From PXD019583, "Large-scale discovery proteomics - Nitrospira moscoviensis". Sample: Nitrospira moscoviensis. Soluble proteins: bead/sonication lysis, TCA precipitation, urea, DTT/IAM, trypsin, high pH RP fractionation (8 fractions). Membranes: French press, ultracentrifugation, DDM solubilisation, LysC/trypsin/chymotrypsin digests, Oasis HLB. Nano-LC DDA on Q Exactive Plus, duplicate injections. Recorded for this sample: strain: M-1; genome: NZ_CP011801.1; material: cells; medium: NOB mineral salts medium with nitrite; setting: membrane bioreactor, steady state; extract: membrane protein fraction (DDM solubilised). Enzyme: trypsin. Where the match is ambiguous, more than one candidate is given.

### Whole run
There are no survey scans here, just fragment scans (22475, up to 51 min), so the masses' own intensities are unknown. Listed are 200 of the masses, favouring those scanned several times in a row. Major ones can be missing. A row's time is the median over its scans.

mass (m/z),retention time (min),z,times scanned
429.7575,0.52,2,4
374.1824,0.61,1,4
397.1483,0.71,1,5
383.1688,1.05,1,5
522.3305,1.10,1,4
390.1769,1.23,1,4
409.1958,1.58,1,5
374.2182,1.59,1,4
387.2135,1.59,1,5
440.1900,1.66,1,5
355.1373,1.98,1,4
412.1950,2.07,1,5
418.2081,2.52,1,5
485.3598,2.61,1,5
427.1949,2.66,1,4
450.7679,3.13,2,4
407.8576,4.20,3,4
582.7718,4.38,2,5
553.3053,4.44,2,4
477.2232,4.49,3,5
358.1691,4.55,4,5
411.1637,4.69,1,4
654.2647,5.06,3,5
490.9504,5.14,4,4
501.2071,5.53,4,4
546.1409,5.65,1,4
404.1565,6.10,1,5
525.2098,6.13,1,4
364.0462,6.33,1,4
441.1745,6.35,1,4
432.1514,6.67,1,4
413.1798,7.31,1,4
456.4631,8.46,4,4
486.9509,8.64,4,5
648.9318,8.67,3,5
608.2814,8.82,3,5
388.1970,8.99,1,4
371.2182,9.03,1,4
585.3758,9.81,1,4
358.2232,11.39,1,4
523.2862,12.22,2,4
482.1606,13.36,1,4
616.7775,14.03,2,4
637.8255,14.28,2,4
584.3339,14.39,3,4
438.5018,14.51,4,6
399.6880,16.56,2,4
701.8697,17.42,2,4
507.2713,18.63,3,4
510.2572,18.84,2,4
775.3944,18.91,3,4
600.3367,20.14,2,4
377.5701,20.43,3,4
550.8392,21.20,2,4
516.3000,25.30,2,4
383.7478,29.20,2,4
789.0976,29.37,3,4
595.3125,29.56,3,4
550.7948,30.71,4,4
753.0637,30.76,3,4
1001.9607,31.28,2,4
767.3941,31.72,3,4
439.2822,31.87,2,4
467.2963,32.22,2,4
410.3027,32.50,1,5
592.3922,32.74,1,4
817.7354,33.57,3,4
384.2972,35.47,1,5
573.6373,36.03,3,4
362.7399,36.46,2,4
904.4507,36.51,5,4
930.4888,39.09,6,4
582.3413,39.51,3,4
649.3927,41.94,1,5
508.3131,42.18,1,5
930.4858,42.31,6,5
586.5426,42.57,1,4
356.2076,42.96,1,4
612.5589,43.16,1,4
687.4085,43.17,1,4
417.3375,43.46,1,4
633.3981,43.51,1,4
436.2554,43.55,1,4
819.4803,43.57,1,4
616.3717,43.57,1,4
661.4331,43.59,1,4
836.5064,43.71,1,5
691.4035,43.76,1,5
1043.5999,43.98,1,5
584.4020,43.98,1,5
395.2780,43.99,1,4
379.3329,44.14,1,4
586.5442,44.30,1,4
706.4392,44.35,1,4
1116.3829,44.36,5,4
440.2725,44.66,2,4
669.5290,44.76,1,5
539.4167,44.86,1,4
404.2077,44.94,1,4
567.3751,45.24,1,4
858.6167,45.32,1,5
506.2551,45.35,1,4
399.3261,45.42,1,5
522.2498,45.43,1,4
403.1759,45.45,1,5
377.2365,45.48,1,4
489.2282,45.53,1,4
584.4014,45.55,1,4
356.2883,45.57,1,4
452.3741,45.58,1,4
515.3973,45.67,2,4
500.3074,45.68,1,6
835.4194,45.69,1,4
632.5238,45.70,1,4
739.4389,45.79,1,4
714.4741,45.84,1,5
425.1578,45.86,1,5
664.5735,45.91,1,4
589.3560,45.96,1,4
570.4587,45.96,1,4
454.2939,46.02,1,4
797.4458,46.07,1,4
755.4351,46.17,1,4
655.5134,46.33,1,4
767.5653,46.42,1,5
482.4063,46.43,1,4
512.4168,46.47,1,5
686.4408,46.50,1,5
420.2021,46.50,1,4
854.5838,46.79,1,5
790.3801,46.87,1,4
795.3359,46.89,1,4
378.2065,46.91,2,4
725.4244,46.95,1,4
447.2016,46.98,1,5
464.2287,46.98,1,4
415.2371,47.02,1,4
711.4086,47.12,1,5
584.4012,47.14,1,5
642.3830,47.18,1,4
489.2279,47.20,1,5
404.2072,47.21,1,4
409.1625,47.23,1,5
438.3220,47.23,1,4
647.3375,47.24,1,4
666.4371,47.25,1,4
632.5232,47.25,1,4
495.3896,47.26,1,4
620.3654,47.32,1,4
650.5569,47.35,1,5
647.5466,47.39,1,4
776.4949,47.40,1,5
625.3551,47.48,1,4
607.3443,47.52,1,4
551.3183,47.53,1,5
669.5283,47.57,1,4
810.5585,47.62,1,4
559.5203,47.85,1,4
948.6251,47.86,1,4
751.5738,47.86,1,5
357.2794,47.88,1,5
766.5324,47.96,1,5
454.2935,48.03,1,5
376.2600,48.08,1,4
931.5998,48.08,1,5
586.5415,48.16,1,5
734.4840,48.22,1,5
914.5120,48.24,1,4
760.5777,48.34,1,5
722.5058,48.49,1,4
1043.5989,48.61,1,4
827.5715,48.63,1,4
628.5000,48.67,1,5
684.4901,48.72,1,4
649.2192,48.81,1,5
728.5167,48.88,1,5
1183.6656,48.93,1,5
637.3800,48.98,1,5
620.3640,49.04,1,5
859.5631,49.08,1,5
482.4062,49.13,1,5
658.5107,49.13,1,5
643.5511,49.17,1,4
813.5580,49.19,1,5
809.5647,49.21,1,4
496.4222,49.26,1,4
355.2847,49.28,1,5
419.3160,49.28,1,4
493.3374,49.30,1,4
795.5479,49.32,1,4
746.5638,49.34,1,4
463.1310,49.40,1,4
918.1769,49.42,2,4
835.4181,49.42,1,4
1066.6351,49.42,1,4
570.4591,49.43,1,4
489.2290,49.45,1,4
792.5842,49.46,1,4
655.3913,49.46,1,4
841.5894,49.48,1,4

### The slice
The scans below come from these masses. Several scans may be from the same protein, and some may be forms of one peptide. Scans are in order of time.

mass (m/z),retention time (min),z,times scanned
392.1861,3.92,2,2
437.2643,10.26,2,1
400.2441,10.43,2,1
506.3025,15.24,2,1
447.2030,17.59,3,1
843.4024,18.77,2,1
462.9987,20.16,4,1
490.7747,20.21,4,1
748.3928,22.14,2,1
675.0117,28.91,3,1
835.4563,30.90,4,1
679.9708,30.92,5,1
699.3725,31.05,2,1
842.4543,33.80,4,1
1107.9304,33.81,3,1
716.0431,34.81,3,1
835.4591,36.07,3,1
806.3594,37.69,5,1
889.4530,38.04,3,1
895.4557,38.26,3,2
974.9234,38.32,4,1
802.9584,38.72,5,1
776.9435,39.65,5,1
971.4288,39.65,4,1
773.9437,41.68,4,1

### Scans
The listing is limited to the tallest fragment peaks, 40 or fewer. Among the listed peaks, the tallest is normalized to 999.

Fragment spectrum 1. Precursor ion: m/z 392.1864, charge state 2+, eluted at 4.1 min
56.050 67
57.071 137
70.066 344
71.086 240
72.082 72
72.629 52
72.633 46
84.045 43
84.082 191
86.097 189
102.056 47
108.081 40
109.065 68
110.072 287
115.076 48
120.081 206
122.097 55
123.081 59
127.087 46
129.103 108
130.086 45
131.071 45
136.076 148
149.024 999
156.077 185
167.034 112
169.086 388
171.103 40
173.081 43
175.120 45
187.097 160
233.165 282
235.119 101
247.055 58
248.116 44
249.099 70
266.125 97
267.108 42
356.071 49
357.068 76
Best hit: none found

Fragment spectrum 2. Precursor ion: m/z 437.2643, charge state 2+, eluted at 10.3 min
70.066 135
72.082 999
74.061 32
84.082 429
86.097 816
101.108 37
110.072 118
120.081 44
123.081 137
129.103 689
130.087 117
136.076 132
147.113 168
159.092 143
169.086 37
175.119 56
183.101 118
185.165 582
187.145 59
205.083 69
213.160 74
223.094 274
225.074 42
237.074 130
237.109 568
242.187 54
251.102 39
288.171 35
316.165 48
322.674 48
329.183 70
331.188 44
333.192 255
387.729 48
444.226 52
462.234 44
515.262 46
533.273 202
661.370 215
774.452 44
Best hit: VLKAEWK
ID confidence: almost certain, 99%
Labelled peaks:
147.113 → y1
333.192 → y2
462.234 → y3
533.273 → y4
661.370 → y5
331.188 → y5^2
774.452 → y6
387.729 → y6^2
213.160 → b2
129.103 → y1-18
130.087 → y1-17
316.165 → y2-17
444.226 → y3-18
515.262 → y4-18
322.674 → y5-17^2
185.165 → a2
242.187 → int. LK
329.183 → int. KAE
72.082 → immonium V
84.082 → immonium K-17
86.097 → immonium L/I
101.108 → immonium K
159.092 → immonium W

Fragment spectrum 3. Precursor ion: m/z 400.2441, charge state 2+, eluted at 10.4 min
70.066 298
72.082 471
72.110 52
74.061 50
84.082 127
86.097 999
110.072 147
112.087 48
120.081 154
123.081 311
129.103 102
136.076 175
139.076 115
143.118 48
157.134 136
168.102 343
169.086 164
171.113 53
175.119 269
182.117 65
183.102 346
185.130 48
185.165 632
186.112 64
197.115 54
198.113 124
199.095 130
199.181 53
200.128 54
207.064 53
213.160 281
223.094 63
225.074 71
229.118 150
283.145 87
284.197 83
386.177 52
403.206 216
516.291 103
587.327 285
Best hit: LVAIGGNR
ID confidence: almost certain, 98%
Labelled peaks:
175.119 → y1
403.206 → y4
516.291 → y5
587.327 → y6
213.160 → b2
284.197 → b3
386.177 → y4-17
185.165 → a2
143.118 → int. VA-28
157.134 → int. AI-28
171.113 → int. VA
185.130 → int. AI
72.082 → immonium V
86.097 → immonium L/I
112.087 → immonium R-17

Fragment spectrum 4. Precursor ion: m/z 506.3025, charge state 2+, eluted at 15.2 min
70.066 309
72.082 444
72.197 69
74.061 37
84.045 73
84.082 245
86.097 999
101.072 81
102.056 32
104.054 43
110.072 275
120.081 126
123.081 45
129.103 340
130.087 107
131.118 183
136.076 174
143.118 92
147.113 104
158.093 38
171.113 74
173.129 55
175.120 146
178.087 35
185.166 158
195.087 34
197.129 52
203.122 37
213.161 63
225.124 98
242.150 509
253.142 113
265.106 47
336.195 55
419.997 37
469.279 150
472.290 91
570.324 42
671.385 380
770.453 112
Best hit: LQVPAGTAVR
ID confidence: highly likely, 90%
Labelled peaks:
175.120 → y1
671.385 → y7
336.195 → y7^2
770.453 → y8
242.150 → b2
158.093 → y1-17
225.124 → b2-17
143.118 → int. AV-28
171.113 → int. AV
197.129 → int. VP
70.066 → immonium P
72.082 → immonium V
74.061 → immonium T
84.045 → immonium Q-17
86.097 → immonium L/I
101.072 → immonium Q

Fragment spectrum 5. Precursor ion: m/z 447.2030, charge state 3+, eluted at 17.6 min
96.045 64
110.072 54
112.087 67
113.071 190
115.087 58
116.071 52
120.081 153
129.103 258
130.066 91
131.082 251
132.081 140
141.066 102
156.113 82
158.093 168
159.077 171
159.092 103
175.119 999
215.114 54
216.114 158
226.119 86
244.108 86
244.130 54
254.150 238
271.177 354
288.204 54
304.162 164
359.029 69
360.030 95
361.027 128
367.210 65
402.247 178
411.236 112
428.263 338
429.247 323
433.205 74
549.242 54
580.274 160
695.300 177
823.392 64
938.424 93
Best hit: GTGWDKDFEER
ID confidence: almost certain, 99%
Labelled peaks:
175.119 → y1
304.162 → y2
433.205 → y3
580.274 → y4
695.300 → y5
823.392 → y6
938.424 → y7
159.077 → b2
158.093 → y1-17
141.066 → b2-18
131.082 → a2
216.114 → int. GW-28
244.108 → int. GW
244.130 → int. DK
112.087 → immonium R-17
120.081 → immonium F
159.092 → immonium W

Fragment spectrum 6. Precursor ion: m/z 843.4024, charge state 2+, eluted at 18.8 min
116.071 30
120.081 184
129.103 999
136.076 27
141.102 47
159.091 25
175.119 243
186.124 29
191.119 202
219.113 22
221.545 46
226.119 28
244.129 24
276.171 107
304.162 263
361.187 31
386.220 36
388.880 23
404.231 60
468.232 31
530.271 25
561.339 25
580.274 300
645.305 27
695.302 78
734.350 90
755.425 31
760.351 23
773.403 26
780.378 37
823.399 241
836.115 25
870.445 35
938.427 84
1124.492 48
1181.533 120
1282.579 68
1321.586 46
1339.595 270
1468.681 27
Relative to scan 5, the neutral mass is about 346.20 Da heavier. Shared peaks include scan 5's y1, y2, y4, y5, y6 and y7.
Best hit: AFKGTGWDKDFEER
ID confidence: almost certain, 99%
Labelled peaks:
175.119 → y1
304.162 → y2
580.274 → y4
695.302 → y5
823.399 → y6
938.427 → y7
1124.492 → y8
1181.533 → y9
1282.579 → y10
1339.595 → y11
734.350 → y12^2
219.113 → b2
404.231 → b4
1321.586 → y11-18
386.220 → b4-18
191.119 → a2
186.124 → int. KG
244.129 → int. DK
276.171 → int. FK
120.081 → immonium F
159.091 → immonium W

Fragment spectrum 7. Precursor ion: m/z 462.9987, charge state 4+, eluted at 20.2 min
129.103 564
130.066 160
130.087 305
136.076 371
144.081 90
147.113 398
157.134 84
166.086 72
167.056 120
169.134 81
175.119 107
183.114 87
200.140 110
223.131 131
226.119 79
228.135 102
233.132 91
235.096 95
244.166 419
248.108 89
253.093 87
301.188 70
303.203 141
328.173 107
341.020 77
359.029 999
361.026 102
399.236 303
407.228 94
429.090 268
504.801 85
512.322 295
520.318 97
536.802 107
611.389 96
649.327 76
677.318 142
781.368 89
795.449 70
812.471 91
Best hit: NGRWYVM[+15.9949]IQRPLGNK selected as M+1
ID confidence: more likely than not, 75%
Labelled peaks:
147.113 → y1
812.471 → y7
536.802 → y9^2
328.173 → b3
677.318 → b5
129.103 → y1-18
130.087 → y1-17
795.449 → y7-17
504.801 → y9-64^2
649.327 → a5
136.076 → immonium Y

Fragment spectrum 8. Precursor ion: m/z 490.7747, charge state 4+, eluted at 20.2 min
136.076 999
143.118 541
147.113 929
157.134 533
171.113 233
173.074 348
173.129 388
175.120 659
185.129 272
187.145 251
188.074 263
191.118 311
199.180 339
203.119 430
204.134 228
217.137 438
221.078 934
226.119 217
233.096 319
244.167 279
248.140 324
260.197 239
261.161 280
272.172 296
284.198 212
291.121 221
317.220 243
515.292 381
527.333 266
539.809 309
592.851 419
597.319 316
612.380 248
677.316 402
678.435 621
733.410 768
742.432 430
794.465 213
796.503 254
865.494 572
Best hit: NGRWYVMIQRPLGNKK
ID confidence: highly likely, 90%
Labelled peaks:
147.113 → y1
527.333 → y9^2
592.851 → y10^2
677.316 → b5
136.076 → immonium Y

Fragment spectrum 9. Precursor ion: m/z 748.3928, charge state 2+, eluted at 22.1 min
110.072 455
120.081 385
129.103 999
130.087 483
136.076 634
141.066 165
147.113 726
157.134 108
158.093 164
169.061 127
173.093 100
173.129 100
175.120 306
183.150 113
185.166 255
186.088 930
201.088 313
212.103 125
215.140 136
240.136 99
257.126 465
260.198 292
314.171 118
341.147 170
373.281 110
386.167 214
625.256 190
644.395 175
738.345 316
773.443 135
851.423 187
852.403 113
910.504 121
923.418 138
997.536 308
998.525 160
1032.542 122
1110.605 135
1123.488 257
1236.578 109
Best hit: ANAEISHEAAELLK
ID confidence: almost certain, 99%
Labelled peaks:
147.113 → y1
260.198 → y2
373.281 → y3
644.395 → y6
773.443 → y7
910.504 → y8
997.536 → y9
1110.605 → y10
186.088 → b2
257.126 → b3
386.167 → b4
923.418 → b9
1123.488 → b11
1236.578 → b12
129.103 → y1-18
130.087 → y1-17
169.061 → b2-17
158.093 → a2
173.093 → int. AE-28
201.088 → int. AE
314.171 → int. AEI
110.072 → immonium H

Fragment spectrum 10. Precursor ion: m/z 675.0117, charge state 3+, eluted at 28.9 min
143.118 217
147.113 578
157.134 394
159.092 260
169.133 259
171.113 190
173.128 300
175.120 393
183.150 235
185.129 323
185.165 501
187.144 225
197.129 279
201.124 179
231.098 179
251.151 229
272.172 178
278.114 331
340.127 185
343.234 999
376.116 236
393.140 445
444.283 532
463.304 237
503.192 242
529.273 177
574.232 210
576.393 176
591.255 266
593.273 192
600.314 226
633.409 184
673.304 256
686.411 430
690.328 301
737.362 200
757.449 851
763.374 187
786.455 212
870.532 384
Best hit: QNNYAVYNDAIAIETPVK
ID confidence: highly likely, 90%
Labelled peaks:
147.113 → y1
343.234 → y3
444.283 → y4
686.411 → y6
757.449 → y7
870.532 → y8
591.255 → b5
690.328 → b6
340.127 → b3-17
503.192 → b4-17
574.232 → b5-17
143.118 → int. AV-28
157.134 → int. AI-28
169.133 → int. PV-28
171.113 → int. AV
185.129 → int. AI
197.129 → int. PV
231.098 → int. ET
278.114 → int. NY
393.140 → int. YND

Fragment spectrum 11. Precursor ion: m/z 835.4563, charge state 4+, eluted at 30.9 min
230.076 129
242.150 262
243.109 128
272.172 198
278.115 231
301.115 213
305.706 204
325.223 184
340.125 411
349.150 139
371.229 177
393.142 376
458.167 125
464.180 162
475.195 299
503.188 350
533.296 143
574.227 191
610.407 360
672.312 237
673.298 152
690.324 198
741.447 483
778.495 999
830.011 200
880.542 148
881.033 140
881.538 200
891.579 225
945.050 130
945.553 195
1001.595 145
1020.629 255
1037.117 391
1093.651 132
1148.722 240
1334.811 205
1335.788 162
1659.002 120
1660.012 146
Best hit: QNNYAVYNDAIAIETPVKWKELPAPIKPR
ID confidence: almost certain, 99%
Labelled peaks:
272.172 → y2
610.407 → y5
305.706 → y5^2
778.495 → y7
891.579 → y8
1020.629 → y9
1148.722 → y10
1334.811 → y11
1659.002 → y14
830.011 → y14^2
880.542 → y15^2
945.050 → y16^2
1001.595 → y17^2
1037.117 → y18^2
1093.651 → y19^2
243.109 → b2
690.324 → b6
340.125 → b3-17
503.188 → b4-17
574.227 → b5-17
672.312 → b6-18
673.298 → b6-17
230.076 → int. ND
278.115 → int. NY
301.115 → int. NDA
325.223 → int. PVK
349.150 → int. NYA
371.229 → int. KEL
393.142 → int. YND
464.180 → int. YNDA
945.553 → y16^2 13C
1660.012 → y14 13C

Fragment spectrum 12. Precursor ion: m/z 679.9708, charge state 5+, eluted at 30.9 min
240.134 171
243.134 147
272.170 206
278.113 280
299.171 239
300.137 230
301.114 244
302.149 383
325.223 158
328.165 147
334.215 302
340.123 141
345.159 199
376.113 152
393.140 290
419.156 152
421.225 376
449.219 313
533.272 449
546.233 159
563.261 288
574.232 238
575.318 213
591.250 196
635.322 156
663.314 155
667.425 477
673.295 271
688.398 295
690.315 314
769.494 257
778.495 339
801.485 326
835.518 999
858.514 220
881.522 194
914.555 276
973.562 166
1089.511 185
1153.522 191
Best hit: QNNYAVYNDAIAIETPVKWKELPAPIK[+57.0215]PR
ID confidence: about even, 40%
Labelled peaks:
272.170 → y2
667.425 → y5
334.215 → y5^2
835.518 → y7
858.514 → y14^2
973.562 → y16^2
591.250 → b5
690.315 → b6
801.485 → y13-17^2
340.123 → b3-17
574.232 → b5-17
673.295 → b6-17
301.114 → int. NDA
325.223 → int. PVK
393.140 → int. YND

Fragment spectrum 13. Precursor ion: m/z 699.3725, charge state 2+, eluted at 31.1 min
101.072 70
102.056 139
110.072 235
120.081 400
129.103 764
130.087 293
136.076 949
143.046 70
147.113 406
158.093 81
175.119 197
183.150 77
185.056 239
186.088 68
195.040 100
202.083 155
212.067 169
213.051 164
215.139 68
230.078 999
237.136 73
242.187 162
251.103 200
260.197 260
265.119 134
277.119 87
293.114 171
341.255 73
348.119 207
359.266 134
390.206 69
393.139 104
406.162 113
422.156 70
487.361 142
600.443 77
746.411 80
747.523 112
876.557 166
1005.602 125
Best hit: DNYEEFLKVLK
ID confidence: almost certain, 99%
Labelled peaks:
147.113 → y1
260.197 → y2
359.266 → y3
487.361 → y4
600.443 → y5
876.557 → y7
1005.602 → y8
230.078 → b2
393.139 → b3
129.103 → y1-18
130.087 → y1-17
242.187 → y2-18
341.255 → y3-18
212.067 → b2-18
213.051 → b2-17
202.083 → a2
265.119 → int. YE-28
277.119 → int. EF
293.114 → int. YE
390.206 → int. EFL
406.162 → int. EEF
422.156 → int. YEE
102.056 → immonium E
120.081 → immonium F
136.076 → immonium Y

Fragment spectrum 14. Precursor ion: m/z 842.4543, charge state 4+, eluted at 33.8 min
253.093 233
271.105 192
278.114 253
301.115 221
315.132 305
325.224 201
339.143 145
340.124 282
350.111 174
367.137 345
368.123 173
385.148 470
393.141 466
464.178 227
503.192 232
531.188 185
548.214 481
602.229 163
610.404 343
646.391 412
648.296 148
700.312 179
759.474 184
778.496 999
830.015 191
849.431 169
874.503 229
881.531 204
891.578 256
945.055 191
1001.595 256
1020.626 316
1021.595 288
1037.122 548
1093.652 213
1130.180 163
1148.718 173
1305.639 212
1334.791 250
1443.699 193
Against scan 11, the neutral mass is about 27.99 Da heavier. Recurring here: that scan's y9, y10, y11, y14^2, y16^2, y17^2, y18^2 and y19^2. Shifted by that mass: that scan's b2 to 271.105.
Best hit: [+27.9949]-QNNYAVYNDAIAIETPVKWKELPAPIKPR
ID confidence: more likely than not, 70%
Labelled peaks:
610.404 → y5
778.496 → y7
891.578 → y8
1020.626 → y9
1148.718 → y10
1334.791 → y11
830.015 → y14^2
945.055 → y16^2
1001.595 → y17^2
1037.122 → y18^2
1093.652 → y19^2
271.105 → b2
385.148 → b3
548.214 → b4
253.093 → b2-18
367.137 → b3-18
368.123 → b3-17
531.188 → b4-17
602.229 → b5-17
700.312 → b6-18
278.114 → int. NY
301.115 → int. NDA
325.224 → int. PVK
393.141 → int. YND
464.178 → int. YNDA

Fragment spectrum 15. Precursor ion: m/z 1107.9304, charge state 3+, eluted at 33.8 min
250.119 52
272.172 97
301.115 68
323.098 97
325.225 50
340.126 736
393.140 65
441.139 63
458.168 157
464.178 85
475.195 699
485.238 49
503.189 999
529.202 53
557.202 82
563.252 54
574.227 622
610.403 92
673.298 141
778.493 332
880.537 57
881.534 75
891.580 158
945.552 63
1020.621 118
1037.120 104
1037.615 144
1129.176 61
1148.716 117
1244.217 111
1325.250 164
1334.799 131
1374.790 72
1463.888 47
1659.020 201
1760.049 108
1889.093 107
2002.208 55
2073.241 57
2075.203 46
Against scan 11, the neutral mass is about 17.03 Da lighter. Recurring here: that scan's y7, y8, y9, y10, y11, y14, y15^2 and y18^2. Shifted by that mass: that scan's b6 to 673.298.
Best hit: [-17.0265]-QNNYAVYNDAIAIETPVKWKELPAPIKPR
ID confidence: almost certain, 99%
Labelled peaks:
272.172 → y2
610.403 → y5
778.493 → y7
891.580 → y8
1020.621 → y9
1148.716 → y10
1334.799 → y11
1659.020 → y14
1760.049 → y15
880.537 → y15^2
1889.093 → y16
2002.208 → y17
2073.241 → y18
1037.120 → y18^2
1129.176 → y20^2
1325.250 → y23^2
1374.790 → y24^2
340.126 → b3
503.189 → b4
574.227 → b5
673.298 → b6
323.098 → b3-17
557.202 → b5-17
475.195 → a4
301.115 → int. NDA
325.225 → int. PVK
393.140 → int. YND
464.178 → int. YNDA
1037.615 → y18^2 13C

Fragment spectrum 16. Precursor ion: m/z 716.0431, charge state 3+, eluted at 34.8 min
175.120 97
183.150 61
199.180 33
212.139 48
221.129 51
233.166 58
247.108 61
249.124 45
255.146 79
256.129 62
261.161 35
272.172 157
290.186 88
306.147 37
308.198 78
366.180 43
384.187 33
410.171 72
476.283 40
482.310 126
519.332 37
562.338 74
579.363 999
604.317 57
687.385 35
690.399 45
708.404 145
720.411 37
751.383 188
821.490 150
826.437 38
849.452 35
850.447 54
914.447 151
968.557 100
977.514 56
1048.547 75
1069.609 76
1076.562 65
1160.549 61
Best hit: KM[+15.9949]AVSAFYYTFLEPPIPR
ID confidence: almost certain, 99%
Labelled peaks:
175.120 → y1
272.172 → y2
482.310 → y4
579.363 → y5
290.186 → y5^2
708.404 → y6
821.490 → y7
968.557 → y8
1069.609 → y9
604.317 → b6
751.383 → b7
914.447 → b8
255.146 → y2-17
562.338 → y5-17
690.399 → y6-18
212.139 → b2-64
687.385 → b7-64
850.447 → b8-64
1160.549 → b10-18
221.129 → int. TF-28
233.166 → int. FL-28
249.124 → int. TF
261.161 → int. FL
306.147 → int. SAF
308.198 → int. PPI

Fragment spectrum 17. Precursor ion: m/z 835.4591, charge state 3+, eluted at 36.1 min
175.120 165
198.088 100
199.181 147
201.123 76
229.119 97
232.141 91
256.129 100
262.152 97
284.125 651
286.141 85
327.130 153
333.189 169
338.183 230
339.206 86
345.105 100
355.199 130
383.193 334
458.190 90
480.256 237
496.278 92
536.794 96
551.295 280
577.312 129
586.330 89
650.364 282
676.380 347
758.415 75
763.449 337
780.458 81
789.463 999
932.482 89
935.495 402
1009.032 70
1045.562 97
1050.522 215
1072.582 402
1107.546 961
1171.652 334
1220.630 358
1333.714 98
Best hit: SLHPAAVIPGEVILGDGDIVAFTGR
ID confidence: almost certain, 99%
Labelled peaks:
175.120 → y1
232.141 → y2
333.189 → y3
480.256 → y4
551.295 → y5
650.364 → y6
763.449 → y7
935.495 → y9
1050.522 → y10
1107.546 → y11
1220.630 → y12
1333.714 → y13
201.123 → b2
338.183 → b3
577.312 → b6
676.380 → b7
789.463 → b8
1072.582 → b11
536.794 → b11^2
1171.652 → b12
586.330 → b12^2
229.119 → int. EV
284.125 → int. PGE
286.141 → int. GEV
339.206 → int. PAAV
345.105 → int. GDGD
383.193 → int. PGEV
496.278 → int. PGEVI

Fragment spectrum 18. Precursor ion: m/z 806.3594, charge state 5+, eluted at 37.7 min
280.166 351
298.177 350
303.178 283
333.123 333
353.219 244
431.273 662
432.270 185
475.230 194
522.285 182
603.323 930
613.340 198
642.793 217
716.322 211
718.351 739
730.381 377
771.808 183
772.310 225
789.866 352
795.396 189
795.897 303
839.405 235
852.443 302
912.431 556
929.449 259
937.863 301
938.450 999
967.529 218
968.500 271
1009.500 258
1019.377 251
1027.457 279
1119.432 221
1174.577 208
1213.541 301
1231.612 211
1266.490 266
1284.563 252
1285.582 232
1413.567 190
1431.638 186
Best hit: KDHDYDEDTFFEM[+15.9949]GQYIPTVFFAWDGHN[+0.9840]GDAGRK selected as M+2
ID confidence: highly likely, 90%
Labelled peaks:
431.273 → y4
603.323 → y6
718.351 → y7
912.431 → y9
1027.457 → y10
1213.541 → y11
1284.563 → y12
642.793 → y12^2
1431.638 → y13
716.322 → y13^2
789.866 → y14^2
839.405 → y15^2
938.450 → y17^2
1119.432 → b9
1266.490 → b10
1413.567 → b11
771.808 → b12^2
937.863 → b15^2
929.449 → y17-18^2
280.166 → int. PTV-18
298.177 → int. PTV
333.123 → int. M[+15.9949]GQ
772.310 → b12^2 13C

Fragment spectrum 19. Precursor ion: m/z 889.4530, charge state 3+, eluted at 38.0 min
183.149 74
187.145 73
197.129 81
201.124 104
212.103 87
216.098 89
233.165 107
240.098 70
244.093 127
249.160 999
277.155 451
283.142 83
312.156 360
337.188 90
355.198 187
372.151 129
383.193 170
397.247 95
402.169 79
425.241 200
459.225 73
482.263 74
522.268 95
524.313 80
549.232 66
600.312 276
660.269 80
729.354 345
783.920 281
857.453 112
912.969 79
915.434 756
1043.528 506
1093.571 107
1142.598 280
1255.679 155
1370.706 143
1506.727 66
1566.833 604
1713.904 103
Best hit: YLFGTNEQFPVDIVKWEAD[-18.0106]GSIR
ID confidence: less likely, 35%
Labelled peaks:
600.312 → y6
729.354 → y7
915.434 → y8
1043.528 → y9
522.268 → y9^2
1142.598 → y10
1255.679 → y11
1370.706 → y12
1566.833 → y14
783.920 → y14^2
1713.904 → y15
857.453 → y15^2
277.155 → b2
912.969 → y16-17^2
1506.727 → b13-18
249.160 → a2
197.129 → int. PV
201.124 → int. SI
216.098 → int. TN
244.093 → int. NE
312.156 → int. PVD
372.151 → int. NEQ
425.241 → int. PVDI
459.225 → int. FPVD
524.313 → int. PVDIV

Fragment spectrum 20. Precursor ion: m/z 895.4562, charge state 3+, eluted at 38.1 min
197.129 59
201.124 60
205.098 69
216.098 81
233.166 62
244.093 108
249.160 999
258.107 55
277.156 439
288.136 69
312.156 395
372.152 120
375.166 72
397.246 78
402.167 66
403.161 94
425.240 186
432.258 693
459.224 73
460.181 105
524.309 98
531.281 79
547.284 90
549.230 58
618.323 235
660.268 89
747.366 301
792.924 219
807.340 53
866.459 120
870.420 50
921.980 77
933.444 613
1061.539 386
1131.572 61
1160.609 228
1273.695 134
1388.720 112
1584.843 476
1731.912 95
Best hit: YLFGTNEQFPVDIVKWEADGSIR
ID confidence: almost certain, 99%
Labelled peaks:
432.258 → y4
547.284 → y5
618.323 → y6
747.366 → y7
933.444 → y8
1061.539 → y9
1160.609 → y10
1273.695 → y11
1388.720 → y12
1584.843 → y14
792.924 → y14^2
1731.912 → y15
866.459 → y15^2
277.156 → b2
921.980 → y16-17^2
249.160 → a2
197.129 → int. PV
201.124 → int. SI
205.098 → int. FG
216.098 → int. TN
244.093 → int. NE
258.107 → int. EQ
312.156 → int. PVD
372.152 → int. NEQ
425.240 → int. PVDI
459.224 → int. FPVD
524.309 → int. PVDIV

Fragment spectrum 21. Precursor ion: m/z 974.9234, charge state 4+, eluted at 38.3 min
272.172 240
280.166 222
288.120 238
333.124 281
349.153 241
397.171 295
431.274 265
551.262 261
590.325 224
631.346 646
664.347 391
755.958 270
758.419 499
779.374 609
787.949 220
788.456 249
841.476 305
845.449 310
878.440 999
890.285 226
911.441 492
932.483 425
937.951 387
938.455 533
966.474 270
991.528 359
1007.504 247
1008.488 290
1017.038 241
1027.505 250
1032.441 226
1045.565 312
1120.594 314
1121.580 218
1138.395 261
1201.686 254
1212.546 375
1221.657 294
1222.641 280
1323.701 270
Best hit: DHDYDEDTFFEM[+15.9949]GQYIPTVFFAWDGHNGDAGRK
ID confidence: about even, 60%
Labelled peaks:
431.274 → y4
911.441 → y9
1212.546 → y11
937.951 → y17^2
779.374 → y21^3
890.285 → b7
1138.395 → b9
938.455 → y17^2 13C

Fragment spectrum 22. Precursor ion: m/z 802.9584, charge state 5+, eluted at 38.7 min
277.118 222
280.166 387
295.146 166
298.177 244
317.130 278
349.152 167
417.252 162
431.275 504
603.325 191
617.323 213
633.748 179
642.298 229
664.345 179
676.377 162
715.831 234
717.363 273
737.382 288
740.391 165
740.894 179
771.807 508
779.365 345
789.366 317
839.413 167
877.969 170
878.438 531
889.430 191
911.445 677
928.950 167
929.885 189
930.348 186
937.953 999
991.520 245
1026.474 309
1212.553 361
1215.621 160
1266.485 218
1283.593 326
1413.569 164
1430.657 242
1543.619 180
Best hit: KDHDYDEDTFFEMGQYIPTVFFAWDGHNGDAGRK selected as M+2
ID confidence: about even, 60%
Other candidates: KDHDYDEDTFFEMGQ[+0.9840]YIPTVFFAWDGHNGDAGRK selected as M+1 (less likely, 30%)
Either deamidation, or the instrument picked a heavier isotope.
Labelled peaks, taking the likeliest candidate:
431.275 → y4
603.325 → y6
717.363 → y7
911.445 → y9
1026.474 → y10
1212.553 → y11
1283.593 → y12
642.298 → y12^2
1430.657 → y13
715.831 → y13^2
789.366 → y14^2
889.430 → y16^2
937.953 → y17^2
1266.485 → b10
633.748 → b10^2
1413.569 → b11
771.807 → b12^2
928.950 → y17-18^2
277.118 → int. FE
280.166 → int. PTV-18
295.146 → int. FF
298.177 → int. PTV
317.130 → int. MGQ
349.152 → int. GQY

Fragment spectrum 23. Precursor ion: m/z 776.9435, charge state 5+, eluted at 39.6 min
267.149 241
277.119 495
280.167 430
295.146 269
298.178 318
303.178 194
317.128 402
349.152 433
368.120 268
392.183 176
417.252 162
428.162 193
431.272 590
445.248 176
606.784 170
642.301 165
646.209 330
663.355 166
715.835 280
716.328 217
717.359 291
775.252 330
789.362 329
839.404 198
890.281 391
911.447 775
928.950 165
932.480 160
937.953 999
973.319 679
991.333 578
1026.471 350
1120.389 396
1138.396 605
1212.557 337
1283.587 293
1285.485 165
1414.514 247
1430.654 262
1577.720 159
Best hit: DHDYDEDTFFEMGQYIPTVFFAWDGHNGDAGRK
ID confidence: almost certain, 99%
Labelled peaks:
431.272 → y4
717.359 → y7
911.447 → y9
1026.471 → y10
1212.557 → y11
606.784 → y11^2
1283.587 → y12
642.301 → y12^2
1430.654 → y13
715.835 → y13^2
1577.720 → y14
789.362 → y14^2
937.953 → y17^2
368.120 → b3
646.209 → b5
775.252 → b6
890.281 → b7
991.333 → b8
1138.396 → b9
1285.485 → b10
1414.514 → b11
928.950 → y17-18^2
973.319 → b8-18
1120.389 → b9-18
267.149 → int. FF-28
277.119 → int. FE
280.167 → int. PTV-18
295.146 → int. FF
298.178 → int. PTV
317.128 → int. MGQ
349.152 → int. GQY
445.248 → int. PTVF
663.355 → int. PTVFFA

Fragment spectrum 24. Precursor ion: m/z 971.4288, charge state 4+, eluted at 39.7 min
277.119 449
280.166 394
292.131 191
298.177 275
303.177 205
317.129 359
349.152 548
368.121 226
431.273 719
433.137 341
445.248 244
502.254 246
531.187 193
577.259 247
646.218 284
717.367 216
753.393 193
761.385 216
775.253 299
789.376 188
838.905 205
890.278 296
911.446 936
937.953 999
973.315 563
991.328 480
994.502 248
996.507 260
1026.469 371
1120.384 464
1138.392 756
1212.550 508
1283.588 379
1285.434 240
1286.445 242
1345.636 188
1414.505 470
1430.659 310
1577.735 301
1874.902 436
Best hit: DHDYDEDTFFEMGQYIPTVFFAWDGHNGDAGRK selected as M+2
ID confidence: almost certain, 98%
Labelled peaks:
431.273 → y4
717.367 → y7
911.446 → y9
1026.469 → y10
1212.550 → y11
1283.588 → y12
1430.659 → y13
1577.735 → y14
789.376 → y14^2
838.905 → y15^2
1874.902 → y17
937.953 → y17^2
994.502 → y18^2
368.121 → b3
531.187 → b4
646.218 → b5
775.253 → b6
890.278 → b7
991.328 → b8
1138.392 → b9
1414.505 → b11
973.315 → b8-18
1120.384 → b9-18
277.119 → int. FE
280.166 → int. PTV-18
292.131 → int. QY
298.177 → int. PTV
317.129 → int. MGQ
349.152 → int. GQY
445.248 → int. PTVF

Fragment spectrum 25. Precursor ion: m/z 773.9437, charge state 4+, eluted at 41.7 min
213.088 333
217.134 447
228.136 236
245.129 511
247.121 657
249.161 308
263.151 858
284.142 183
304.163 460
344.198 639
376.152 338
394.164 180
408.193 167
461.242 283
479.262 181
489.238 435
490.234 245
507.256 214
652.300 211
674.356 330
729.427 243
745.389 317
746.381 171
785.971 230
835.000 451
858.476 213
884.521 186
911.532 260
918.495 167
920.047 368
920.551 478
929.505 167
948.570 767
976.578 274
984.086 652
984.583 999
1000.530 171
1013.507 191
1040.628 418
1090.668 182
Best hit: ETYIYPFVIAGGIVILEAWVLTRRANK
ID confidence: about even, 60%
Labelled peaks:
835.000 → y14^2
920.047 → y16^2
948.570 → y17^2
984.086 → y18^2
1040.628 → y19^2
394.164 → b3
507.256 → b4
1013.507 → b8
911.532 → y16-17^2
213.088 → b2-18
376.152 → b3-18
489.238 → b4-18
652.300 → b5-18
228.136 → int. GGI
344.198 → int. PFV
408.193 → int. YPF
920.551 → y16^2 13C
984.583 → y18^2 13C

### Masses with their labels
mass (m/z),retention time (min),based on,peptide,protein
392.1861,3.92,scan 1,unassigned,-
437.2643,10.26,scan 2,VLKAEWK,"Putative Nitrite oxidoreductase, cytochrome c containing membrane subunit (A0A0K2GHE3)"
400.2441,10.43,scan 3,LVAIGGNR,ureB
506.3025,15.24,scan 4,LQVPAGTAVR,ureB
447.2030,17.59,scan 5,GTGWDKDFEER,"Putative Nitrite oxidoreductase, cytochrome c containing membrane subunit (A0A0K2GHE3)"
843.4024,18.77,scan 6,AFKGTGWDKDFEER,"Putative Nitrite oxidoreductase, cytochrome c containing membrane subunit (A0A0K2GHE3)"
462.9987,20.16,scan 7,NGRWYVM[+15.9949]IQRPLGNK selected as M+1 (uncertain),"Putative Nitrite oxidoreductase, cytochrome c containing membrane subunit (A0A0K2GHE3), if the peptide is right"
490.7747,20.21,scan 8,NGRWYVMIQRPLGNKK,"Putative Nitrite oxidoreductase, cytochrome c containing membrane subunit (A0A0K2GHE3)"
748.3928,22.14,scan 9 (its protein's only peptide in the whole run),ANAEISHEAAELLK,Lipoprotein (A0A0K2GEC4) (rests on one peptide)
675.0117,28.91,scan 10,QNNYAVYNDAIAIETPVK,"Putative Nitrite oxidoreductase, cytochrome c containing membrane subunit (A0A0K2GHE3)"
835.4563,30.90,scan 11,QNNYAVYNDAIAIETPVKWKELPAPIKPR,"Putative Nitrite oxidoreductase, cytochrome c containing membrane subunit (A0A0K2GHE3)"
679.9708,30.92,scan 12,QNNYAVYNDAIAIETPVKWKELPAPIK[+57.0215]PR (only a guess),"Putative Nitrite oxidoreductase, cytochrome c containing membrane subunit (A0A0K2GHE3), if the peptide is right"
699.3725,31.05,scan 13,DNYEEFLKVLK,"Putative Nitrite oxidoreductase, cytochrome c containing membrane subunit (A0A0K2GHE3)"
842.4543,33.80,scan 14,[+27.9949]-QNNYAVYNDAIAIETPVKWKELPAPIKPR (uncertain),"Putative Nitrite oxidoreductase, cytochrome c containing membrane subunit (A0A0K2GHE3), if the peptide is right"
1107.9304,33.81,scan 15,[-17.0265]-QNNYAVYNDAIAIETPVKWKELPAPIKPR,"Putative Nitrite oxidoreductase, cytochrome c containing membrane subunit (A0A0K2GHE3)"
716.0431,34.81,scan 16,KM[+15.9949]AVSAFYYTFLEPPIPR,"Putative Nitrite oxidoreductase, cytochrome c containing membrane subunit (A0A0K2GHE3)"
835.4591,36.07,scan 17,SLHPAAVIPGEVILGDGDIVAFTGR,ureB
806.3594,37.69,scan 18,KDHDYDEDTFFEM[+15.9949]GQYIPTVFFAWDGHN[+0.9840]GDAGRK selected as M+2,"Putative Nitrite oxidoreductase, cytochrome c containing membrane subunit (A0A0K2GHE3)"
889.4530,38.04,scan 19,YLFGTNEQFPVDIVKWEAD[-18.0106]GSIR (only a guess),"Putative Nitrite oxidoreductase, cytochrome c containing membrane subunit (A0A0K2GHE3), if the peptide is right"
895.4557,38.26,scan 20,YLFGTNEQFPVDIVKWEADGSIR,"Putative Nitrite oxidoreductase, cytochrome c containing membrane subunit (A0A0K2GHE3)"
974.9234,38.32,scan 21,DHDYDEDTFFEM[+15.9949]GQYIPTVFFAWDGHNGDAGRK (uncertain),"Putative Nitrite oxidoreductase, cytochrome c containing membrane subunit (A0A0K2GHE3), if the peptide is right"
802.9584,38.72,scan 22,KDHDYDEDTFFEMGQYIPTVFFAWDGHNGDAGRK selected as M+2 (uncertain),"Putative Nitrite oxidoreductase, cytochrome c containing membrane subunit (A0A0K2GHE3)"
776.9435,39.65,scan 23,DHDYDEDTFFEMGQYIPTVFFAWDGHNGDAGRK,"Putative Nitrite oxidoreductase, cytochrome c containing membrane subunit (A0A0K2GHE3)"
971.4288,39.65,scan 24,DHDYDEDTFFEMGQYIPTVFFAWDGHNGDAGRK selected as M+2,"Putative Nitrite oxidoreductase, cytochrome c containing membrane subunit (A0A0K2GHE3)"
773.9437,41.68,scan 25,ETYIYPFVIAGGIVILEAWVLTRRANK (uncertain),"Putative Nitrite oxidoreductase, cytochrome c containing membrane subunit (A0A0K2GHE3), if the peptide is right"

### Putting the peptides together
- Scans 2, 5, 6, 8, 10, 11, 13, 15, 16, 18, 20, 22, 23 and 24: 11 peptides of Putative Nitrite oxidoreductase, cytochrome c containing membrane subunit (NITMOv2_3640, A0A0K2GHE3). These scans cover residues 412-558 of its 591 residues. Scans 7, 12, 14, 19, 21 and 25 may belong here too.
- Scans 3, 4 and 17: 3 peptides of Urease subunit beta (ureB, A0A0K2G9Q4). These scans cover residues 25-49, 91-100 and 111-118 of its 164 residues.